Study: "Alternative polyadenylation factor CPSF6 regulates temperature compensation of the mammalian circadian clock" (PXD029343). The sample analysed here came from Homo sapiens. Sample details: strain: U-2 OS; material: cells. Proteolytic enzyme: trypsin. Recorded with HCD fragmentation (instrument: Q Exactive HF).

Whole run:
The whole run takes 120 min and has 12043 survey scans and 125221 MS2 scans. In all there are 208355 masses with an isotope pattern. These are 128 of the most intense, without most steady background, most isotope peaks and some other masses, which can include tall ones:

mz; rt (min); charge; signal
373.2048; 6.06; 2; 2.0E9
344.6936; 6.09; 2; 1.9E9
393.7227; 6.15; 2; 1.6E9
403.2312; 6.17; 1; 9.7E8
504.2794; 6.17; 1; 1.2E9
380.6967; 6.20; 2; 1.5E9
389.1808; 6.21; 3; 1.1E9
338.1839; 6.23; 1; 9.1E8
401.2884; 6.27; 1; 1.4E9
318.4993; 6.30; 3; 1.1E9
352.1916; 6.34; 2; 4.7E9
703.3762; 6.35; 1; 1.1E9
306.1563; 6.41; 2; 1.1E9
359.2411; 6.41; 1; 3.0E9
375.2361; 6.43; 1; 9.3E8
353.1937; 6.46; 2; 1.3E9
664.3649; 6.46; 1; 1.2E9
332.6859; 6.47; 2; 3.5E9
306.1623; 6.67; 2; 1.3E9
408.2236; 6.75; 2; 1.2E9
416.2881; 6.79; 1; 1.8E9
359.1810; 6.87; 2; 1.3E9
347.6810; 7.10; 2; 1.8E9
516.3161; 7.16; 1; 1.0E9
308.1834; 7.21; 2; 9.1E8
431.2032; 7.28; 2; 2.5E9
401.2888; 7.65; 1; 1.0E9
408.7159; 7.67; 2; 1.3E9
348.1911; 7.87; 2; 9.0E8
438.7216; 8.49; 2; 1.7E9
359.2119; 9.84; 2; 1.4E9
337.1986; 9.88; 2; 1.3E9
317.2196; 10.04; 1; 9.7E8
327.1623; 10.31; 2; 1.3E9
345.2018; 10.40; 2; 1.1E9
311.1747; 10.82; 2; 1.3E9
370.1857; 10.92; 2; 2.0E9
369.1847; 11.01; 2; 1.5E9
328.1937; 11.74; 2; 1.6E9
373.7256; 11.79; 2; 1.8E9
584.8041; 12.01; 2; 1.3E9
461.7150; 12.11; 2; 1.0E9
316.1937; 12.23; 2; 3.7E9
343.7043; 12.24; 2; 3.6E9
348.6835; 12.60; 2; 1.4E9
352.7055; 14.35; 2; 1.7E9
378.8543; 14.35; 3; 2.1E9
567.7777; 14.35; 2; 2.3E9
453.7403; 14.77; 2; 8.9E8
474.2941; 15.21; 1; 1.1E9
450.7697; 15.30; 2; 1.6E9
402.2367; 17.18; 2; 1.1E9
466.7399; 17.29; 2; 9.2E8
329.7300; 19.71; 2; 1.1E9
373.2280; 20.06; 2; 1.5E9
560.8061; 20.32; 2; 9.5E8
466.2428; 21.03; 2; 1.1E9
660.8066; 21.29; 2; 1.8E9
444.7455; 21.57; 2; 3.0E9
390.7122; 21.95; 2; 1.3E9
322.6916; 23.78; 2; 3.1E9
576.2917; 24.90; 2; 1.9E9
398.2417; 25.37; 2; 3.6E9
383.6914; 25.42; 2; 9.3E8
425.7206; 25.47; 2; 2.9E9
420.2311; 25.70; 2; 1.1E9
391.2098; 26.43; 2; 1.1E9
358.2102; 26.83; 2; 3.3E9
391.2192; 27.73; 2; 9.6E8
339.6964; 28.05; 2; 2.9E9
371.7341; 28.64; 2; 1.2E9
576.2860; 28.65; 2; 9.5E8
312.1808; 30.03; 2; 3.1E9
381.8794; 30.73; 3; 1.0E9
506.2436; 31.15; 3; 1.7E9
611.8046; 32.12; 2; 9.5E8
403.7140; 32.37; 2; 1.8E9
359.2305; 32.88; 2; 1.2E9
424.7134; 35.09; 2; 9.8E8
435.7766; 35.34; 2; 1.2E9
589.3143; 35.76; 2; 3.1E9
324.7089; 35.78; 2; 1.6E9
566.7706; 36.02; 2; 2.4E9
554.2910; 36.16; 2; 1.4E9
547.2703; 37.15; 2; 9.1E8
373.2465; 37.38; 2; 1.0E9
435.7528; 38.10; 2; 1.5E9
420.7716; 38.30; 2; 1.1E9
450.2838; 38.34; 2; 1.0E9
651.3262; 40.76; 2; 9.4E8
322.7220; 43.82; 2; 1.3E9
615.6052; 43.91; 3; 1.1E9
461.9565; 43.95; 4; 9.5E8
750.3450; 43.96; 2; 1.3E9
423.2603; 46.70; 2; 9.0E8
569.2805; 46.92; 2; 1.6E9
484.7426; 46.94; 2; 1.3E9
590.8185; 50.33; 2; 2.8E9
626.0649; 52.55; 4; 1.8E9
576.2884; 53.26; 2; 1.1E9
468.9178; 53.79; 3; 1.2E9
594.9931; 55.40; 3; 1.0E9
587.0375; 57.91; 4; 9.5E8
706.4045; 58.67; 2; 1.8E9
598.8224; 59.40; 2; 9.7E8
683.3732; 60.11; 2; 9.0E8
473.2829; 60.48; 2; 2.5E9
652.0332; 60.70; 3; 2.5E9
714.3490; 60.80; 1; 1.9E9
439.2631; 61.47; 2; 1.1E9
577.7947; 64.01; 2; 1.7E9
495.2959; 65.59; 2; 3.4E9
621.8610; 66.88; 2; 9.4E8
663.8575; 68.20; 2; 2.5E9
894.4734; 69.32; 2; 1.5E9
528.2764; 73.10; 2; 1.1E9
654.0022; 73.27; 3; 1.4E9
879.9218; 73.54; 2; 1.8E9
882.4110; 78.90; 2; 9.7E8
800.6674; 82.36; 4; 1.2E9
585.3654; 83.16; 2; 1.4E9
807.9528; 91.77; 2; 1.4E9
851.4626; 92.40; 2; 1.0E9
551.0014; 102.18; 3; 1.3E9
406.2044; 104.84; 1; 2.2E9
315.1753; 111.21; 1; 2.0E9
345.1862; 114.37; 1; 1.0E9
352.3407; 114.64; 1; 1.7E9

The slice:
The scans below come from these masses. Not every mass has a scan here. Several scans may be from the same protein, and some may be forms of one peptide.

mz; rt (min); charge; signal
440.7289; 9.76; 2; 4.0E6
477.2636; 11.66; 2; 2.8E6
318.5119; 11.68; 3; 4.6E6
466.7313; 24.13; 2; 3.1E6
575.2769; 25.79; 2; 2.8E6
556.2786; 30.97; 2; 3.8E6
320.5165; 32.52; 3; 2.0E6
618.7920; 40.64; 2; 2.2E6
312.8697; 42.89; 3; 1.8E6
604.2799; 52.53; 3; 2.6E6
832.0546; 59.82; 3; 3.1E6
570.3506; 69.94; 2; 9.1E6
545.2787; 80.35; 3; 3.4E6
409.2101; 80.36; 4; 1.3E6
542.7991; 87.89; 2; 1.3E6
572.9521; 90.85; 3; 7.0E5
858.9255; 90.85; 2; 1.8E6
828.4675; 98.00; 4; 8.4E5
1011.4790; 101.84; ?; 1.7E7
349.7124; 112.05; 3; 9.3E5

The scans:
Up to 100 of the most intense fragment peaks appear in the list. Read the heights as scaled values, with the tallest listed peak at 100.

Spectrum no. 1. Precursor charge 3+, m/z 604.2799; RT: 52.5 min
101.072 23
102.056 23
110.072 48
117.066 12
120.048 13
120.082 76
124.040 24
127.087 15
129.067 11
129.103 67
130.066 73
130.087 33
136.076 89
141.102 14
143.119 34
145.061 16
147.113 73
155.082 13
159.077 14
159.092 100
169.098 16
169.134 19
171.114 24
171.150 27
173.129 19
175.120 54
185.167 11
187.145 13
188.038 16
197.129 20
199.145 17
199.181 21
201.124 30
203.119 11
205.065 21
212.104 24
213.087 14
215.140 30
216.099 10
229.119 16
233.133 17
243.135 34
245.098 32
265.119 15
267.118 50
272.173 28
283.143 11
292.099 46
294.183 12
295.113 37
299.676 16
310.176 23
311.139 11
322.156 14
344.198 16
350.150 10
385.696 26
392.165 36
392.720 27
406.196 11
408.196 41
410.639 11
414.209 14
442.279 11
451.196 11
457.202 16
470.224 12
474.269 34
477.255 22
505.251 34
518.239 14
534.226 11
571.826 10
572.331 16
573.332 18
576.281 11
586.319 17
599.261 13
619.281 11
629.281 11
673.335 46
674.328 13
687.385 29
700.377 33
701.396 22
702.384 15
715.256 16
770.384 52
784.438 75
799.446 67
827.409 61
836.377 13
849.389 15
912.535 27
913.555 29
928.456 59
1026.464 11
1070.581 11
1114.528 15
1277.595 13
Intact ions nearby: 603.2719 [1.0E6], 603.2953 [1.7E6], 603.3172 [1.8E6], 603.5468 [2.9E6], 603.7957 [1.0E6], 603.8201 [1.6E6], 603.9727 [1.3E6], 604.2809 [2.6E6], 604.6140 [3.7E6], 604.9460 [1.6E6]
Fragment ions: 147.113 is y1 +K; 310.176 is y2 +Y; 576.281 is y4 +HE; 673.335 is y5 +P; 770.384 is y6 +P; 385.696 is y6²⁺; 827.409 is y7 +G; 414.209 is y7²⁺; 928.456 is y8 +T; 1114.528 is y9 +W; 1277.595 is y10 +Y; 145.061 is b2 +SG; 292.099 is b3 +M(ox); 534.226 is b5 +IE; 129.103 is y1-H2O; 130.087 is y1-NH3; 470.224 is b5-CH4SO; 117.066 is a2; 406.196 is internal IEY; 451.196 is internal YWT; 102.056 is immonium E; 110.072 is immonium H; 136.076 is immonium Y; 159.092 is immonium W
Potential peptides: {"SGM(ox)IEYWTGPPHEYK": "secure"}
Protein: Peptidylprolyl isomerase domain and WD repeat-containing protein 1 (PPWD1, Q96BP3)

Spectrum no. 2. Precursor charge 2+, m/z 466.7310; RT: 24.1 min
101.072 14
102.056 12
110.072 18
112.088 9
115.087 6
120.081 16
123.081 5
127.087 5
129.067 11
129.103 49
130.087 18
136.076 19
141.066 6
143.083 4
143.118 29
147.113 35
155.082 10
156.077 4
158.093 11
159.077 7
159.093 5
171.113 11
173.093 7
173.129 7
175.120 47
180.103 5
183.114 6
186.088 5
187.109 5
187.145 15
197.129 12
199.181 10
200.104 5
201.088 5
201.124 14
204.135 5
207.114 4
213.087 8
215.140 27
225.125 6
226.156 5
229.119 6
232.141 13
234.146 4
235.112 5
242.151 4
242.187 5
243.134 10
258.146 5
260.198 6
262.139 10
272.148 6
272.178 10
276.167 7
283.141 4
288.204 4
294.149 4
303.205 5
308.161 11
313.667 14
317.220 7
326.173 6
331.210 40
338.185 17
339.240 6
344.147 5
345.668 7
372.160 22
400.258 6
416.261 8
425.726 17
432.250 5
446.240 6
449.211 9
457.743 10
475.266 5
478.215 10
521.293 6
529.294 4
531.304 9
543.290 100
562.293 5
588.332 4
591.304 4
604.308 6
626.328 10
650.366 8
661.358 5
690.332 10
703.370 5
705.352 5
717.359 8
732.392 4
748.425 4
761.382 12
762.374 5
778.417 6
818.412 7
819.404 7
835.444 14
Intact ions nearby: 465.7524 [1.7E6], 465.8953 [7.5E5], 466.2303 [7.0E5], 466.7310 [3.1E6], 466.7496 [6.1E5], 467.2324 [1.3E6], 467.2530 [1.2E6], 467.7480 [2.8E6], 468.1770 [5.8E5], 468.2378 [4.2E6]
Fragment ions: 175.120 is y1 +R; 232.141 is y2 +G; 331.210 is y3 +V; 446.240 is y4 +D; 543.290 is y5 +P; 272.148 is y5²⁺; 690.332 is y6 +M(ox); 345.668 is y6²⁺; 243.134 is b2 +EL; 158.093 is y1-NH3; 626.328 is y6-CH4SO; 313.667 is y6-CH4SO²⁺; 225.125 is b2-H2O; 326.173 is b3-CH4SO; 372.160 is b3-H2O; 102.056 is a1; 215.140 is a2; 112.088 is immonium R-NH3
Potential peptides: {"ELM(ox)PDVGR": "secure"}
Protein: Probable E3 ubiquitin-protein ligase HERC4 (HERC4, Q5GLZ8)

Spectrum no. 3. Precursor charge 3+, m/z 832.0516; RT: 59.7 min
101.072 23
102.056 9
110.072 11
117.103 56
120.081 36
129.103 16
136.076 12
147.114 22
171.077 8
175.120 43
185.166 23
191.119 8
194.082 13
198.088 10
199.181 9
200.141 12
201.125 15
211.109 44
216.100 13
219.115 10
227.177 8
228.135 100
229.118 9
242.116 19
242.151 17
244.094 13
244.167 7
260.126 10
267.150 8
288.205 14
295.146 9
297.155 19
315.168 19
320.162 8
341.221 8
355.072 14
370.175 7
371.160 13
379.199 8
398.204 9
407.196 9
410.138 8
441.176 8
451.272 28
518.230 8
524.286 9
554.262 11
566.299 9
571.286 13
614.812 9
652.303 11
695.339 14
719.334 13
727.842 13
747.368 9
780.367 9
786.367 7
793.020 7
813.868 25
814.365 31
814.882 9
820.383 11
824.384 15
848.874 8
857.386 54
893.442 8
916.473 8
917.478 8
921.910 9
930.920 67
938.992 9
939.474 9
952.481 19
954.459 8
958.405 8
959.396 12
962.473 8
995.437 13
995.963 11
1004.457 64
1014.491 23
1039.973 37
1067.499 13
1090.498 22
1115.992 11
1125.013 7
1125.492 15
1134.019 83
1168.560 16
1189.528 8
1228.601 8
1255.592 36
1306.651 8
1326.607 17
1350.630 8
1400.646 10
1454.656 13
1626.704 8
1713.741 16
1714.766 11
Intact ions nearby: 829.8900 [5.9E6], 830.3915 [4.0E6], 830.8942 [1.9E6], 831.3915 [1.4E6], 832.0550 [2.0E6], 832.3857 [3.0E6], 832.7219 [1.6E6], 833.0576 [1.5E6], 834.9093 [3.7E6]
Fragment ions: 175.120 is y1 +R; 288.205 is y2 +I; 451.272 is y3 +Y; 566.299 is y4 +D; 695.339 is y5 +E; 824.384 is y6 +E; 952.481 is y7 +K; 1067.499 is y8 +D; 1168.560 is y9 +T; 1255.592 is y10 +S; 727.842 is y12²⁺ +QA; 813.868 is y14²⁺ +GD; 1713.741 is y15 +S; 857.386 is y15²⁺; 930.920 is y16²⁺ +F; 1004.457 is y17²⁺ +F; 1039.973 is y18²⁺ +A; 1090.498 is y19²⁺ +T; 1134.019 is y20²⁺ +S; 228.135 is b2 +VQ; 315.168 is b3 +S; 1326.607 is b13; 719.334 is y12-NH3²⁺; 848.874 is y15-NH3²⁺; 921.910 is y16-H2O²⁺; 995.437 is y17-H2O²⁺; 1125.013 is y20-H2O²⁺; 1125.492 is y20-NH3²⁺; 1189.528 is y21-NH3²⁺; 211.109 is b2-NH3; 297.155 is b3-H2O; 398.204 is b4-H2O; 200.141 is a2; 191.119 is internal AF-CO; 198.088 is internal QS-H2O; 216.100 is internal QS; 219.115 is internal AF; 242.116 is internal STA-H2O; 244.094 is internal DQ; 260.126 is internal STA; 267.150 is internal FF-CO; 295.146 is internal FF; 320.162 is internal TAF; 407.196 is internal STAF; 101.072 is immonium Q; 102.056 is immonium E; 120.081 is immonium F; 136.076 is immonium Y; 814.365 is y14²⁺ isotope
Potential peptides: {"VQSTAFFSGDQASTDKEEDYIR": "secure"}
Protein: Ribonuclease H2 subunit B (RNASEH2B, Q5TBB1)

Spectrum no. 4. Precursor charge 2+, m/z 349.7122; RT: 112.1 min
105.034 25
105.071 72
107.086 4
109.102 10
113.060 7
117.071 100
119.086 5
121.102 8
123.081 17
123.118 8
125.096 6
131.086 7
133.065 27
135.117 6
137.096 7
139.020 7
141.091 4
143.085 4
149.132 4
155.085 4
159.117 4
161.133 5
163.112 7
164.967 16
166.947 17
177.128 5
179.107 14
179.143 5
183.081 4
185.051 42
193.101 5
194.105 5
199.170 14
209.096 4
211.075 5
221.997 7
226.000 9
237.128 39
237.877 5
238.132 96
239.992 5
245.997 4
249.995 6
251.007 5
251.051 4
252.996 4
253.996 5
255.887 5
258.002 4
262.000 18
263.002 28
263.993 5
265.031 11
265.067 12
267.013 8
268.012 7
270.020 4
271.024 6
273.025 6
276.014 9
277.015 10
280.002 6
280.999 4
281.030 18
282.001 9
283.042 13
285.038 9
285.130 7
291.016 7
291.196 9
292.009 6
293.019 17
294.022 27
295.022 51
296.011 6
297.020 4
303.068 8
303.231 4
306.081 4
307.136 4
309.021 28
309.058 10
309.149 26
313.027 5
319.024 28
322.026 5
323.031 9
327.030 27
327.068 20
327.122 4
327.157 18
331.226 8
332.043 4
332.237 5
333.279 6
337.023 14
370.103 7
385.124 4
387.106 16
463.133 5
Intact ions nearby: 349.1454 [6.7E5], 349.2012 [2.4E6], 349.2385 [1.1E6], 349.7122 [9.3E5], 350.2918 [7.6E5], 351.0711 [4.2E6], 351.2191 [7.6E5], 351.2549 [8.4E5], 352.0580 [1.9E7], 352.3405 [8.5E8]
Fragment ions: nothing assigned
Potential peptides: not identified

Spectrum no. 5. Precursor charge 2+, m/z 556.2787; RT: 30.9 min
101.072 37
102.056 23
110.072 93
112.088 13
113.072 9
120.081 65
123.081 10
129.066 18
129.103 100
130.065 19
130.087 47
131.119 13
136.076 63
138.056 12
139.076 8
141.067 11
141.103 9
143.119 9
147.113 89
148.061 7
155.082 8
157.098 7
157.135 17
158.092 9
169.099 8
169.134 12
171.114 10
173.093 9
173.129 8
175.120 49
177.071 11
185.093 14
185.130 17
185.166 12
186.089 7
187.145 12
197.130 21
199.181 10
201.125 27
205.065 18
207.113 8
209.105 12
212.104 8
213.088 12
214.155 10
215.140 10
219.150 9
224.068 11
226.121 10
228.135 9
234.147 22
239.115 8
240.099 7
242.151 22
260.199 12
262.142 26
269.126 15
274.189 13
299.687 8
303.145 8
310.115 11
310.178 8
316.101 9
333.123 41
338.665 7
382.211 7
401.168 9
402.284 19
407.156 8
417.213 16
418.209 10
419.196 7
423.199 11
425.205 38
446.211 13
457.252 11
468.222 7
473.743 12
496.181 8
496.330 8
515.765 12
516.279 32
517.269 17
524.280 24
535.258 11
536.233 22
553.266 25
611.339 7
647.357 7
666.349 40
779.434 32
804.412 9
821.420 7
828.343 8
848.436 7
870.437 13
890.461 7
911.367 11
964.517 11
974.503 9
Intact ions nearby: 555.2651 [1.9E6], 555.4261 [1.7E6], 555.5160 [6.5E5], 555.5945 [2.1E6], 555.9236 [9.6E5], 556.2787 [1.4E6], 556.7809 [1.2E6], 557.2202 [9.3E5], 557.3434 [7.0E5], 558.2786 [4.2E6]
Fragment ions: 147.113 is y1 +K; 262.142 is y2 +D; 425.205 is y3 +Y; 553.266 is y4 +Q; 666.349 is y5 +I; 779.434 is y6 +I; 964.517 is y8 +GQ; 205.065 is b2 +M(ox)G; 333.123 is b3 +Q; 446.211 is b4 +I; 129.103 is y1-H2O; 130.087 is y1-NH3; 535.258 is y4-H2O; 536.233 is y4-NH3; 890.461 is y7-NH3; 141.067 is b2-CH4SO; 269.126 is b3-CH4SO; 316.101 is b3-NH3; 382.211 is b4-CH4SO; 177.071 is a2; 524.280 is parent-CH4SO²⁺; 407.156 is internal QYD; 101.072 is immonium Q; 136.076 is immonium Y
Potential peptides: {"M(ox)GQIIQYDK": "secure"}
Protein: Probable E3 ubiquitin-protein ligase HERC4 (HERC4, Q5GLZ8)

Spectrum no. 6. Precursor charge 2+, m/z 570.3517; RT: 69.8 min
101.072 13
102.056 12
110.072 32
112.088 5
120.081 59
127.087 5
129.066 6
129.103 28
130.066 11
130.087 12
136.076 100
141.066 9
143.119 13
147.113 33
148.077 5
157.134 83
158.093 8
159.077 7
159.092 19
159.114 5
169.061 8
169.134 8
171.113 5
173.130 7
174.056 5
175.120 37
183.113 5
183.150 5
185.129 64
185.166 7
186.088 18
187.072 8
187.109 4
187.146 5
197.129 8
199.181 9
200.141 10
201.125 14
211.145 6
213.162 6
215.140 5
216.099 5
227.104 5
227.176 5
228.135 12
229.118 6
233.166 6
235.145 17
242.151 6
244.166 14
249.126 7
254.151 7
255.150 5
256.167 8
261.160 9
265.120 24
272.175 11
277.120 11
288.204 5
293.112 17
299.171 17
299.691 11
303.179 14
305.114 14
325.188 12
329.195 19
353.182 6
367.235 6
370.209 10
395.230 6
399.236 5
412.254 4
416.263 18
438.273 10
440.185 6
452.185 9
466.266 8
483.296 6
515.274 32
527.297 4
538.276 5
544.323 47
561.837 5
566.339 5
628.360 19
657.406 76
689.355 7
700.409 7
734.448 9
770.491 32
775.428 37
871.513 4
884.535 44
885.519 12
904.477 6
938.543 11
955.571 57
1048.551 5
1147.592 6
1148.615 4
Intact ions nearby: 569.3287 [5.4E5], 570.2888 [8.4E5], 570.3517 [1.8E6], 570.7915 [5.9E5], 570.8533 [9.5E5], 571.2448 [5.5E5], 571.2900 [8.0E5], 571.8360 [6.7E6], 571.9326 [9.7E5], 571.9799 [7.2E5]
Fragment ions: 175.120 is y1 +R; 303.179 is y2 +Q; 416.263 is y3 +I; 544.323 is y4 +Q; 657.406 is y5 +L; 770.491 is y6 +L; 884.535 is y7 +N; 955.571 is y8 +A; 185.129 is b2 +AL; 256.167 is b3 +A; 370.209 is b4 +N; 483.296 is b5 +L; 158.093 is y1-NH3; 399.236 is y3-NH3; 527.297 is y4-NH3; 938.543 is y8-NH3; 353.182 is b4-NH3; 466.266 is b5-NH3; 157.134 is a2; 561.837 is parent-NH3²⁺; 299.171 is internal LAN; 412.254 is internal LANL; 101.072 is immonium Q; 112.088 is immonium R-NH3
Potential peptides: {"ALANLLQIQR": "secure"}
Protein: RNA transcription, translation and transport factor protein (RTRAF, Q9Y224)

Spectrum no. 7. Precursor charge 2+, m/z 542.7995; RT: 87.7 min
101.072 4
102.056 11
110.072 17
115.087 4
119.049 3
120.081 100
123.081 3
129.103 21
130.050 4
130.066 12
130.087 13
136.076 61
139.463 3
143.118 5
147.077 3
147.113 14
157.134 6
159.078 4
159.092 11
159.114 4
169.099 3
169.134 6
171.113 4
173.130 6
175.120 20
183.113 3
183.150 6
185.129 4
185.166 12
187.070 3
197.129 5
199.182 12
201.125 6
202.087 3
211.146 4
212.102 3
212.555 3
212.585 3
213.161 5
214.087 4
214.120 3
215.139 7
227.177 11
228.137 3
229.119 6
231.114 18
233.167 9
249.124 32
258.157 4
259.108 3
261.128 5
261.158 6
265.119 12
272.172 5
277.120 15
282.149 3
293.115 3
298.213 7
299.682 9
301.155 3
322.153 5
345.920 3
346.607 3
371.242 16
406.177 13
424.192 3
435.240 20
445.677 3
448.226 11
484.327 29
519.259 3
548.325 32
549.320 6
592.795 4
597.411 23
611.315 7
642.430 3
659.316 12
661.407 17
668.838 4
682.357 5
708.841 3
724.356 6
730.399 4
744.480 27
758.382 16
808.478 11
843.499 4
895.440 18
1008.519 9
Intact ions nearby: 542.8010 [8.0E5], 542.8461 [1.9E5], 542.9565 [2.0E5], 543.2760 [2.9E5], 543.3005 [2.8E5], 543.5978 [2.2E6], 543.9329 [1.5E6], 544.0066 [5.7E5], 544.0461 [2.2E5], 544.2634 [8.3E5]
Fragment ions: 175.120 is y1 +R; 322.153 is y2 +M(ox); 435.240 is y3 +I; 548.325 is y4 +L; 661.407 is y5 +L; 808.478 is y6 +F; 277.120 is b2 +EF; 424.192 is b3 +F; 258.157 is y2-CH4SO; 371.242 is y3-CH4SO; 484.327 is y4-CH4SO; 597.411 is y5-CH4SO; 744.480 is y6-CH4SO; 259.108 is b2-H2O; 406.177 is b3-H2O; 519.259 is b4-H2O; 102.056 is a1; 249.124 is a2; 120.081 is immonium F
Potential peptides: {"EFFLLIM(ox)R": "secure"}
Protein: Probable E3 ubiquitin-protein ligase HERC4 (HERC4, Q5GLZ8)

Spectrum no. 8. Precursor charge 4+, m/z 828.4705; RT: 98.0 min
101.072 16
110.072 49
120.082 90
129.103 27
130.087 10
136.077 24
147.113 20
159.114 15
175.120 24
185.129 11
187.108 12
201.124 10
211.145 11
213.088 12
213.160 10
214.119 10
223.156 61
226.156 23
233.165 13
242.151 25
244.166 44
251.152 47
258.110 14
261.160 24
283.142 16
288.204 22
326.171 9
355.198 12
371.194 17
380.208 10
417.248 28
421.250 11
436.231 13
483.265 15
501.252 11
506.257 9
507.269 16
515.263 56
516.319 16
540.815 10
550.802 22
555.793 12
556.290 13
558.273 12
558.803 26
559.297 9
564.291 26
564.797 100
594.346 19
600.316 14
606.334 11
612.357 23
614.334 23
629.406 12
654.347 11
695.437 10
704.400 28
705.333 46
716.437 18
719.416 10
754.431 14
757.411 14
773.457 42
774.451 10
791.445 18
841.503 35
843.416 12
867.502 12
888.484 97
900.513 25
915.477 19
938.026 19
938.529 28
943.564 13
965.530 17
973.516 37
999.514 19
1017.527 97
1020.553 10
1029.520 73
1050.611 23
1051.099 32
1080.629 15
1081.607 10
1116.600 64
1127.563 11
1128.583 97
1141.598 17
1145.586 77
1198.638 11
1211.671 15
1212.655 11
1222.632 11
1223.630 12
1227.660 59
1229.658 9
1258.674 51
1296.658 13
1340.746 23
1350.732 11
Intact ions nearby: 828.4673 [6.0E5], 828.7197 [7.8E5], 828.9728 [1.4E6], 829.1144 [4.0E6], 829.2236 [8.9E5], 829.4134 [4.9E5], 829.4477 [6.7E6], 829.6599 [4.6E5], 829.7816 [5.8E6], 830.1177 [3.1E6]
Fragment ions: 147.113 is y1 +K; 244.166 is y2 +P; 695.437 is y6; 943.564 is y8 +FT; 1080.629 is y9 +H; 540.815 is y9²⁺; 938.026 is y17²⁺; 1050.611 is y19²⁺ +PK; 900.513 is y25³⁺; 251.152 is b2 +HI; 612.357 is b5 +FTI; 965.530 is b9; 483.265 is b9²⁺; 1211.671 is b11 +FV; 606.334 is b11²⁺; 129.103 is y1-H2O; 130.087 is y1-NH3; 226.156 is y2-H2O; 380.208 is b3-H2O; 594.346 is b5-H2O; 223.156 is a2; 283.142 is internal PGQ; 326.171 is internal PEV; 355.198 is internal KPE; 371.194 is internal VDVG; 600.316 is internal PGQAFV; 101.072 is immonium Q; 110.072 is immonium H; 120.082 is immonium F; 938.529 is y17²⁺ isotope
Potential peptides: {"HIFTIPGQAFVPKPEVDVGVVHFTPLIQPK": "probable"}
Protein: Dimethyladenosine transferase 1, mitochondrial (TFB1M, Q8WVM0)

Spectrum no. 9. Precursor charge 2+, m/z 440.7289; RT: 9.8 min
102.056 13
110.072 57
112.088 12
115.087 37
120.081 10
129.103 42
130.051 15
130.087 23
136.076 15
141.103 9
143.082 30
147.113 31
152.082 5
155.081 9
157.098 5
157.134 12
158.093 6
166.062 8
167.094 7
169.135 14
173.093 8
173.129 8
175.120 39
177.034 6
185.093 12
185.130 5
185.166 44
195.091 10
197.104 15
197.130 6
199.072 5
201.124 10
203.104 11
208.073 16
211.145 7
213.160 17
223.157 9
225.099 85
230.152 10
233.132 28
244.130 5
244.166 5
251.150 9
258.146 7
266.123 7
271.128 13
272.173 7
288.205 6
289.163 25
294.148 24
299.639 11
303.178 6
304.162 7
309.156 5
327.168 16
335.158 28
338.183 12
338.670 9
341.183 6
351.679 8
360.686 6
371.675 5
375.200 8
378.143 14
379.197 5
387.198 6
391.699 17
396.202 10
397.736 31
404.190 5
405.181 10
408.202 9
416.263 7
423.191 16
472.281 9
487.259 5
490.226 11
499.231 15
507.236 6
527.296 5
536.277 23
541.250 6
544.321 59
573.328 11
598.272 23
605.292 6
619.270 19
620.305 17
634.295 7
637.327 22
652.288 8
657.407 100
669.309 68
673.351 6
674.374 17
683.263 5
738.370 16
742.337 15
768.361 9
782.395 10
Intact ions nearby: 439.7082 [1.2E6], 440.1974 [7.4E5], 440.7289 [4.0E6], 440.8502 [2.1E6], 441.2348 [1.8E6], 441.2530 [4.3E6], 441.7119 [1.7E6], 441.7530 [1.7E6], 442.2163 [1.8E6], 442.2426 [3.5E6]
Fragment ions: 147.113 is y1 +K; 294.148 is y2 +M(ox); 423.191 is y3 +E; 536.277 is y4 +I; 637.327 is y5 +T; 738.370 is y6 +T; 143.082 is b2 +AA; 244.130 is b3 +T; 129.103 is y1-H2O; 130.087 is y1-NH3; 230.152 is y2-CH4SO; 405.181 is y3-H2O; 472.281 is y4-CH4SO; 573.328 is y5-CH4SO; 620.305 is y5-NH3; 674.374 is y6-CH4SO; 360.686 is y6-H2O²⁺; 396.202 is y7-H2O²⁺; 327.168 is b4-H2O; 115.087 is a2; 102.056 is immonium E
Potential peptides: {"AATTIEM(ox)K": "secure"}
Protein: Peptidylprolyl isomerase domain and WD repeat-containing protein 1 (PPWD1, Q96BP3)

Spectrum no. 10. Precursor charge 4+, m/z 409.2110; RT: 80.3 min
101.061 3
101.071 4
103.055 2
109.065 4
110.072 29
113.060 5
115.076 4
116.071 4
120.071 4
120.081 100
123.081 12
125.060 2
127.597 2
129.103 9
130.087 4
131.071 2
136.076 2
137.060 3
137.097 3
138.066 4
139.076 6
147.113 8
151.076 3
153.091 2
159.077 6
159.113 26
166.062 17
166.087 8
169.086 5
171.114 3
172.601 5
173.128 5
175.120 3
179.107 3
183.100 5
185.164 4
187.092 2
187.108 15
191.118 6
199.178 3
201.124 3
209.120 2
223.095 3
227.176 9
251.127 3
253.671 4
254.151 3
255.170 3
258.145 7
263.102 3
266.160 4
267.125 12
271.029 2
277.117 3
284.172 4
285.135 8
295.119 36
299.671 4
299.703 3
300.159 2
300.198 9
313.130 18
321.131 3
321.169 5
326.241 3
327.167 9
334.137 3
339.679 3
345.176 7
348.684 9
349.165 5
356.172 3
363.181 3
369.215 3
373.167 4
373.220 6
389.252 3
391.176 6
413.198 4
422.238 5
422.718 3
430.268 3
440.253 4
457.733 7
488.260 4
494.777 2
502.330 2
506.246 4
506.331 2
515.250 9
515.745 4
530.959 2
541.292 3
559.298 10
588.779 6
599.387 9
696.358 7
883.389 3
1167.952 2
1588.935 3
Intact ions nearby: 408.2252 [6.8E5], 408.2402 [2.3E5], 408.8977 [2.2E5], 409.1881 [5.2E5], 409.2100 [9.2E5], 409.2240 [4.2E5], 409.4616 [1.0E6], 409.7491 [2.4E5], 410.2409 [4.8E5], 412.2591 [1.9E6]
Fragment ions: 147.113 is y1 +K; 284.172 is y2 +H; 488.260 is y4 +GF; 559.298 is y5 +A; 696.358 is y6 +H; 348.684 is y6²⁺; 457.733 is y8²⁺ +AF; 515.250 is y9²⁺ +D; 588.779 is y10²⁺ +F; 187.108 is b2 +SV; 258.145 is b3 +A; 345.176 is b4 +S; 129.103 is y1-H2O; 130.087 is y1-NH3; 266.160 is y2-H2O; 506.246 is y9-H2O²⁺; 327.167 is b4-H2O; 440.253 is b5-H2O; 159.113 is a2; 159.077 is internal AS; 171.114 is internal VA; 173.128 is internal SL-CO; 201.124 is internal SL; 263.102 is internal FD; 285.135 is internal FH; 334.137 is internal FDA; 356.172 is internal AFH; 110.072 is immonium H; 120.081 is immonium F
Potential peptides: {"SVASLFDAFHAGFHK": "secure"}
Protein: Probable E3 ubiquitin-protein ligase HERC4 (HERC4, Q5GLZ8)

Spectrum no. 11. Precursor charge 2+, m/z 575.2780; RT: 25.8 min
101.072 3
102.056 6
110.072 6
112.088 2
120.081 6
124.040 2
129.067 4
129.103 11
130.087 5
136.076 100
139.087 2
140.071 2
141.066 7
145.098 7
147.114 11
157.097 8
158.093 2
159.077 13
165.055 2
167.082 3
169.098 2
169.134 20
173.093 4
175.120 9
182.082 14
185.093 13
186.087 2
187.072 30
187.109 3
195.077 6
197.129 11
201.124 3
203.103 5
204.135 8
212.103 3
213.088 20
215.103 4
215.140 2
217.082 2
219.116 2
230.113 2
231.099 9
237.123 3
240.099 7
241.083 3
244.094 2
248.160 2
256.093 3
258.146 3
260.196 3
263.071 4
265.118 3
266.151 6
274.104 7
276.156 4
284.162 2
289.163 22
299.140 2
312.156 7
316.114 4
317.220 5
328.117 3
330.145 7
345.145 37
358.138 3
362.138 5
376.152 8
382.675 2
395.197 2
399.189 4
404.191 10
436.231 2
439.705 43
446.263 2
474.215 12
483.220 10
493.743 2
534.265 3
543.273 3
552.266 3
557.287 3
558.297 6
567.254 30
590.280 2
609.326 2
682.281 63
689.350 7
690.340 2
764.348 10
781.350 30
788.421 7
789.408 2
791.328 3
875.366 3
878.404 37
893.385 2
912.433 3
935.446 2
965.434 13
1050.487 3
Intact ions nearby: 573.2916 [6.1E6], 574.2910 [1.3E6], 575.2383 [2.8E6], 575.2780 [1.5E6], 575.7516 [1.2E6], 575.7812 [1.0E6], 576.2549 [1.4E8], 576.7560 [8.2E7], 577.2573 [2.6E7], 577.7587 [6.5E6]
Fragment ions: 147.114 is y1 +K; 204.135 is y2 +G; 317.220 is y3 +I; 446.263 is y4 +E; 689.350 is y6 +NE; 788.421 is y7 +V; 935.446 is y8 +M(ox); 1050.487 is y9 +D; 215.103 is b2 +VD; 362.138 is b3 +M(ox); 129.103 is y1-H2O; 130.087 is y1-NH3; 187.109 is a2; 102.056 is immonium E
Potential peptides: {"VDM(ox)VNEEIGK": "probable"}
Protein: Elongation factor-like GTPase 1 (EFL1, Q7Z2Z2)
Another precursor seems to contribute: GESPVDYDGGR (2+, m/z 576.25): 175.120 is y1; 187.072 is b2; 274.104 is b3; 289.163 is y3; 404.191 is y4; 567.254 is y5; 682.281 is y6; 781.350 is y7; 878.404 is y8; 965.434 is y9

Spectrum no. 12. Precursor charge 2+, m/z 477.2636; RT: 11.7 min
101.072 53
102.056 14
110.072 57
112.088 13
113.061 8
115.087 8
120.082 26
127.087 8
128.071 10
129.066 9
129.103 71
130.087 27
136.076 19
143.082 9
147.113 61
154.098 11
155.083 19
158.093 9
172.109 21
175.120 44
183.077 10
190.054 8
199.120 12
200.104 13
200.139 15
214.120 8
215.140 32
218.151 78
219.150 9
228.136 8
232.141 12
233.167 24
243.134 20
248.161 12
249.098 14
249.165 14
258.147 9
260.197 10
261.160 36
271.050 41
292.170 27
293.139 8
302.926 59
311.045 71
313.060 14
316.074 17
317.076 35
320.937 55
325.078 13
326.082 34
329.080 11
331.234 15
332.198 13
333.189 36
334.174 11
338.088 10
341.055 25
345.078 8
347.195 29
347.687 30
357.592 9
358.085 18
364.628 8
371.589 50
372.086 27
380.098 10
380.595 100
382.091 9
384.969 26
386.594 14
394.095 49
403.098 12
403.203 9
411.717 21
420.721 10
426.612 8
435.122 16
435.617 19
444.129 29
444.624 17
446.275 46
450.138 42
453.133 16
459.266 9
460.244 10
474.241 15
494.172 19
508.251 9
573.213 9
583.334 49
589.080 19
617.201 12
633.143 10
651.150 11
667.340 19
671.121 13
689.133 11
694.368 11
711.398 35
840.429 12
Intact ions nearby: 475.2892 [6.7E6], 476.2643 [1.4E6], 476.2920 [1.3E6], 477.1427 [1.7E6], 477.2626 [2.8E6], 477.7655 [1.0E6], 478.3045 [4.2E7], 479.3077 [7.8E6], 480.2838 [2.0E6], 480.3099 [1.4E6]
Fragment ions: 175.120 is y1 +R; 232.141 is y2 +G; 333.189 is y3 +T; 446.275 is y4 +L; 583.334 is y5 +H; 292.170 is y5²⁺; 711.398 is y6 +Q; 840.429 is y7 +E; 420.721 is y7²⁺; 243.134 is b2 +LE; 508.251 is b4 +QH; 158.093 is y1-NH3; 694.368 is y6-NH3; 347.195 is y6-H2O²⁺; 347.687 is y6-NH3²⁺; 411.717 is y7-H2O²⁺; 215.140 is a2; 101.072 is immonium Q; 102.056 is immonium E; 110.072 is immonium H; 112.088 is immonium R-NH3
Potential peptides: {"LEQHLTGR": "secure"}
Protein: Elongation factor-like GTPase 1 (EFL1, Q7Z2Z2)

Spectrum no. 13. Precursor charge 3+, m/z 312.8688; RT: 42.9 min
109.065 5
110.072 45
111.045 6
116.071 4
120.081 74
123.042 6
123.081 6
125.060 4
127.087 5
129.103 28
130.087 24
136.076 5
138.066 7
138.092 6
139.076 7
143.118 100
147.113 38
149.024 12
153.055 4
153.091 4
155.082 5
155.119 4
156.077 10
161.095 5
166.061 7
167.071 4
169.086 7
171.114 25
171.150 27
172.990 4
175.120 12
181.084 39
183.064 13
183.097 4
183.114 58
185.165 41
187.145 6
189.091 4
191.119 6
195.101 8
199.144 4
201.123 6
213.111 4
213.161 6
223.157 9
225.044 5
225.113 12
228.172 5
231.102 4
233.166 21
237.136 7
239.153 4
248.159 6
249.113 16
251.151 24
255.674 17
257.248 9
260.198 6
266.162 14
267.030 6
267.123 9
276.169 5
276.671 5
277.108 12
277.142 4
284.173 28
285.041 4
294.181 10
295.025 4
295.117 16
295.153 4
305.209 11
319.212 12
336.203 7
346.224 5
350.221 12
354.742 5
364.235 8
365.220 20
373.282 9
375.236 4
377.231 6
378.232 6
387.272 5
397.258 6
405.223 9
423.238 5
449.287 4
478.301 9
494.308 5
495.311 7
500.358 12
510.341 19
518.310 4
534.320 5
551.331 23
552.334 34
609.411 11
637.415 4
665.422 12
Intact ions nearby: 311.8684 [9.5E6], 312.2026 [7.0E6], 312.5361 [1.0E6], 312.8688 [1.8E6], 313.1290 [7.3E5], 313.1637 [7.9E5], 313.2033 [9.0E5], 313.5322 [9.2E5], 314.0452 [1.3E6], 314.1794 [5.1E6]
Fragment ions: 147.113 is y1 +K; 260.198 is y2 +L; 373.282 is y3 +L; 187.145 is y3²⁺; 510.341 is y4 +H; 255.674 is y4²⁺; 609.411 is y5 +V; 305.209 is y5²⁺; 354.742 is y6²⁺ +V; 129.103 is y1-H2O; 130.087 is y1-NH3; 201.123 is a2; 110.072 is immonium H
Potential peptides: {"EVVVHLLK": "secure"}
Protein: Probable E3 ubiquitin-protein ligase HERC4 (HERC4, Q5GLZ8)

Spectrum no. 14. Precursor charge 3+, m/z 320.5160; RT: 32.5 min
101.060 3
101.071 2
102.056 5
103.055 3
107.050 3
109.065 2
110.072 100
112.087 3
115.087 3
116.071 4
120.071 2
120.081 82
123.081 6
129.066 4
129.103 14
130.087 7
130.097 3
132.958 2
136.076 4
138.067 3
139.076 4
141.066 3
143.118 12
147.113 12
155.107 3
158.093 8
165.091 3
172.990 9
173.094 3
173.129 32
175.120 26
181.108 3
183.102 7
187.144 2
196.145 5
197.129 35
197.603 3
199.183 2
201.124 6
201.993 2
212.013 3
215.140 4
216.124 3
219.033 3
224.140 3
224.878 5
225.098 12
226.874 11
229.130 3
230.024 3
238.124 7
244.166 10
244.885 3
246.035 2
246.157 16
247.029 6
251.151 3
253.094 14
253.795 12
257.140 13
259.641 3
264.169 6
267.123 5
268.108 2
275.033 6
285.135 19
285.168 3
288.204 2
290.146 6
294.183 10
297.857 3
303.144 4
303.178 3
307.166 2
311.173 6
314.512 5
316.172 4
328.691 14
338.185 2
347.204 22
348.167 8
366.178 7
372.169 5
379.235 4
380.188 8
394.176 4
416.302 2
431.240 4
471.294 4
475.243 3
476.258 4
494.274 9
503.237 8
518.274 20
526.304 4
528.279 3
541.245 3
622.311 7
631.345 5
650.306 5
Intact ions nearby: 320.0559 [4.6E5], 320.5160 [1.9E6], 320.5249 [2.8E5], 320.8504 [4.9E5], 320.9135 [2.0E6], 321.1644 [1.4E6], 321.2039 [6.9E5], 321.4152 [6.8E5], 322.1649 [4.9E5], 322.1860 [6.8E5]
Fragment ions: 147.113 is y1 +K; 294.183 is y2 +F; 431.240 is y3 +H; 216.124 is y3²⁺; 518.274 is y4 +S; 259.641 is y4²⁺; 129.103 is y1-H2O; 130.087 is y1-NH3; 224.140 is b2-H2O; 311.173 is b3-H2O; 101.071 is a1; 314.512 is parent-H2O³⁺; 338.185 is internal ISH; 372.169 is internal SHF; 110.072 is immonium H; 120.081 is immonium F
Potential peptides: {"QLSISHFK": "secure"}
Protein: Dimethyladenosine transferase 1, mitochondrial (TFB1M, Q8WVM0)
Another precursor seems to contribute: HDLHFHFTAR (4+, m/z 320.91): 175.120 is y1; 246.157 is y2; 253.094 is b2; 347.204 is y3; 366.178 is b3; 494.274 is y4; 503.237 is b4; 650.306 is b5

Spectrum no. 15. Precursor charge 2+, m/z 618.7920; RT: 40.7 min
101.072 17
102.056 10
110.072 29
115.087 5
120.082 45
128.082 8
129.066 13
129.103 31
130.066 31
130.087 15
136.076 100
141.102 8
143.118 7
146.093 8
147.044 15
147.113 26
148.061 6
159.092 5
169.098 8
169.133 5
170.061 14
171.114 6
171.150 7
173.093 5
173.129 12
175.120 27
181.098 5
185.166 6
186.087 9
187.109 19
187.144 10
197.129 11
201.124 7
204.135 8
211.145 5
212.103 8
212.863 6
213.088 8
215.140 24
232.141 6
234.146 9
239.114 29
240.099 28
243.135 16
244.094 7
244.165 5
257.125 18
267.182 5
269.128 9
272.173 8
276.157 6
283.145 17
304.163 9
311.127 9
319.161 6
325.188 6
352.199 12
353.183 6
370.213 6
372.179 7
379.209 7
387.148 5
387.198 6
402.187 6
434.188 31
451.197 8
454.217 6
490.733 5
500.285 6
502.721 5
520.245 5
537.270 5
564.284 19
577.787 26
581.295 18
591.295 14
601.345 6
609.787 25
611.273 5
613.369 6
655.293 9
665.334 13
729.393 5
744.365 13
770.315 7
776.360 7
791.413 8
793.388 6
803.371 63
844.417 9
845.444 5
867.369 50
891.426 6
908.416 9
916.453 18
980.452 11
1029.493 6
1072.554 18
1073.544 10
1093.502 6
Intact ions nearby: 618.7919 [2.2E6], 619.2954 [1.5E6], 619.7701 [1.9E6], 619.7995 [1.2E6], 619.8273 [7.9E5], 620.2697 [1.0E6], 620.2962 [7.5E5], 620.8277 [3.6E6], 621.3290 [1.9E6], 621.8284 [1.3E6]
Fragment ions: 175.120 is y1 +R; 232.141 is y2 +G; 379.209 is y3 +F; 655.293 is y5 +M(ox)E; 770.315 is y6 +D; 867.369 is y7 +P; 434.188 is y7²⁺; 980.452 is y8 +L; 490.733 is y8²⁺; 257.125 is b2 +QQ; 370.213 is b3 +L; 803.371 is y7-CH4SO; 402.187 is y7-CH4SO²⁺; 916.453 is y8-CH4SO; 239.114 is b2-H2O; 240.099 is b2-NH3; 352.199 is b3-H2O; 353.183 is b3-NH3; 564.284 is b5-H2O; 101.072 is a1; 609.787 is parent-H2O²⁺; 102.056 is immonium E; 120.082 is immonium F
Potential peptides: {"QQLPDM(ox)EFGR": "secure"}
Protein: Peptidylprolyl isomerase domain and WD repeat-containing protein 1 (PPWD1, Q96BP3)

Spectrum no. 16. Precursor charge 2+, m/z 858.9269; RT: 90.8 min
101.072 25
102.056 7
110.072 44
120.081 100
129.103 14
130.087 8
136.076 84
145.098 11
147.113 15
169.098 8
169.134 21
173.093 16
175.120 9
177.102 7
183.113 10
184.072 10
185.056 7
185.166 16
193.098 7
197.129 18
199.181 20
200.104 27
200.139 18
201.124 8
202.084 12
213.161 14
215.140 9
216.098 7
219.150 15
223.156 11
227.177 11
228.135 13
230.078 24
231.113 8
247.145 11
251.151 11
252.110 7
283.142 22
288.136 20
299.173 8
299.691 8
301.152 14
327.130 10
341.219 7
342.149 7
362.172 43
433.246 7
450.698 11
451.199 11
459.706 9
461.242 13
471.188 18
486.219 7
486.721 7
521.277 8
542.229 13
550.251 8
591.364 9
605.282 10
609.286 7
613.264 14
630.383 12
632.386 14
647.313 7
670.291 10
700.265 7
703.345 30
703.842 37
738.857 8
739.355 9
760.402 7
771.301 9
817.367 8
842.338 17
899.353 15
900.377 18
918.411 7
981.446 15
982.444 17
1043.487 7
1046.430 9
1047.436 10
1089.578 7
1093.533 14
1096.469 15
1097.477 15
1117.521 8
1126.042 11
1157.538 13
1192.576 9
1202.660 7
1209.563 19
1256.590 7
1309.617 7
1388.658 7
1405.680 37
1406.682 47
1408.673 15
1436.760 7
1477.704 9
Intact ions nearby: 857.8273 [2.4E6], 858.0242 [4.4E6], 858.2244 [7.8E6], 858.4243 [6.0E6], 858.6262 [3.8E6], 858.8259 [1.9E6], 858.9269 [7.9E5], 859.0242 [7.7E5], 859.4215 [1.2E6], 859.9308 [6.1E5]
Fragment ions: 147.113 is y1 +K; 521.277 is y4 +NM(ox)L; 1043.487 is y8; 1157.538 is y9 +N; 247.145 is b2 +VF; 362.172 is b3 +D; 461.242 is b4 +V; 129.103 is y1-H2O; 130.087 is y1-NH3; 1093.533 is y9-CH4SO; 219.150 is a2; 433.246 is a4; 120.081 is immonium F
Potential peptides: {"VFDVVNFDM(ox)INM(ox)LK": "secure"}
Protein: Peptidylprolyl isomerase domain and WD repeat-containing protein 1 (PPWD1, Q96BP3)

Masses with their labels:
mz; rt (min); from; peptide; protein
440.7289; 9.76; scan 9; AATTIEM(ox)K; PPWD1
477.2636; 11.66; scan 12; LEQHLTGR; EFL1
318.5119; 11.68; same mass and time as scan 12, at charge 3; LEQHLTGR; EFL1
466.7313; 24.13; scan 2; ELM(ox)PDVGR; HERC4
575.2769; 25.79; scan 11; VDM(ox)VNEEIGK; EFL1
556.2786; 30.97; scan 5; M(ox)GQIIQYDK; HERC4
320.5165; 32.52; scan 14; QLSISHFK; TFB1M
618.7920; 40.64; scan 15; QQLPDM(ox)EFGR; PPWD1
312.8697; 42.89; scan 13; EVVVHLLK; HERC4
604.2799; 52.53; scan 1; SGM(ox)IEYWTGPPHEYK; PPWD1
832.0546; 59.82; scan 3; VQSTAFFSGDQASTDKEEDYIR; RNASEH2B
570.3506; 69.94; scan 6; ALANLLQIQR; RTRAF
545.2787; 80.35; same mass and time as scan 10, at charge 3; SVASLFDAFHAGFHK; HERC4
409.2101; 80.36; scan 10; SVASLFDAFHAGFHK; HERC4
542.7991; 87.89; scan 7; EFFLLIM(ox)R; HERC4
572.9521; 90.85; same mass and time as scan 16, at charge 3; VFDVVNFDM(ox)INM(ox)LK; PPWD1
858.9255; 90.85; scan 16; VFDVVNFDM(ox)INM(ox)LK; PPWD1
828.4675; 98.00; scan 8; HIFTIPGQAFVPKPEVDVGVVHFTPLIQPK; TFB1M
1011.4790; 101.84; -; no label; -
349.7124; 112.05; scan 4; no label; -

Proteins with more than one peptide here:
- Scans 1, 9, 15 and 16: 4 peptides of Peptidylprolyl isomerase domain and WD repeat-containing protein 1 (PPWD1, Q96BP3). These scans cover residues 159-172, 244-258, 333-342 and 415-422 of its 646 residues.
- Scans 2, 5, 7, 10 and 13: 5 peptides of Probable E3 ubiquitin-protein ligase HERC4 (HERC4, Q5GLZ8). These scans cover residues 565-572, 607-615, 756-763, 836-843 and 908-922 of its 1057 residues.
- Scans 8 and 14: 2 peptides of Dimethyladenosine transferase 1, mitochondrial (TFB1M, Q8WVM0). These scans cover residues 208-237 and 294-301 of its 346 residues.
- Scans 11 and 12: 2 peptides of Elongation factor-like GTPase 1 (EFL1, Q7Z2Z2). These scans cover residues 702-711 and 807-814 of its 1120 residues.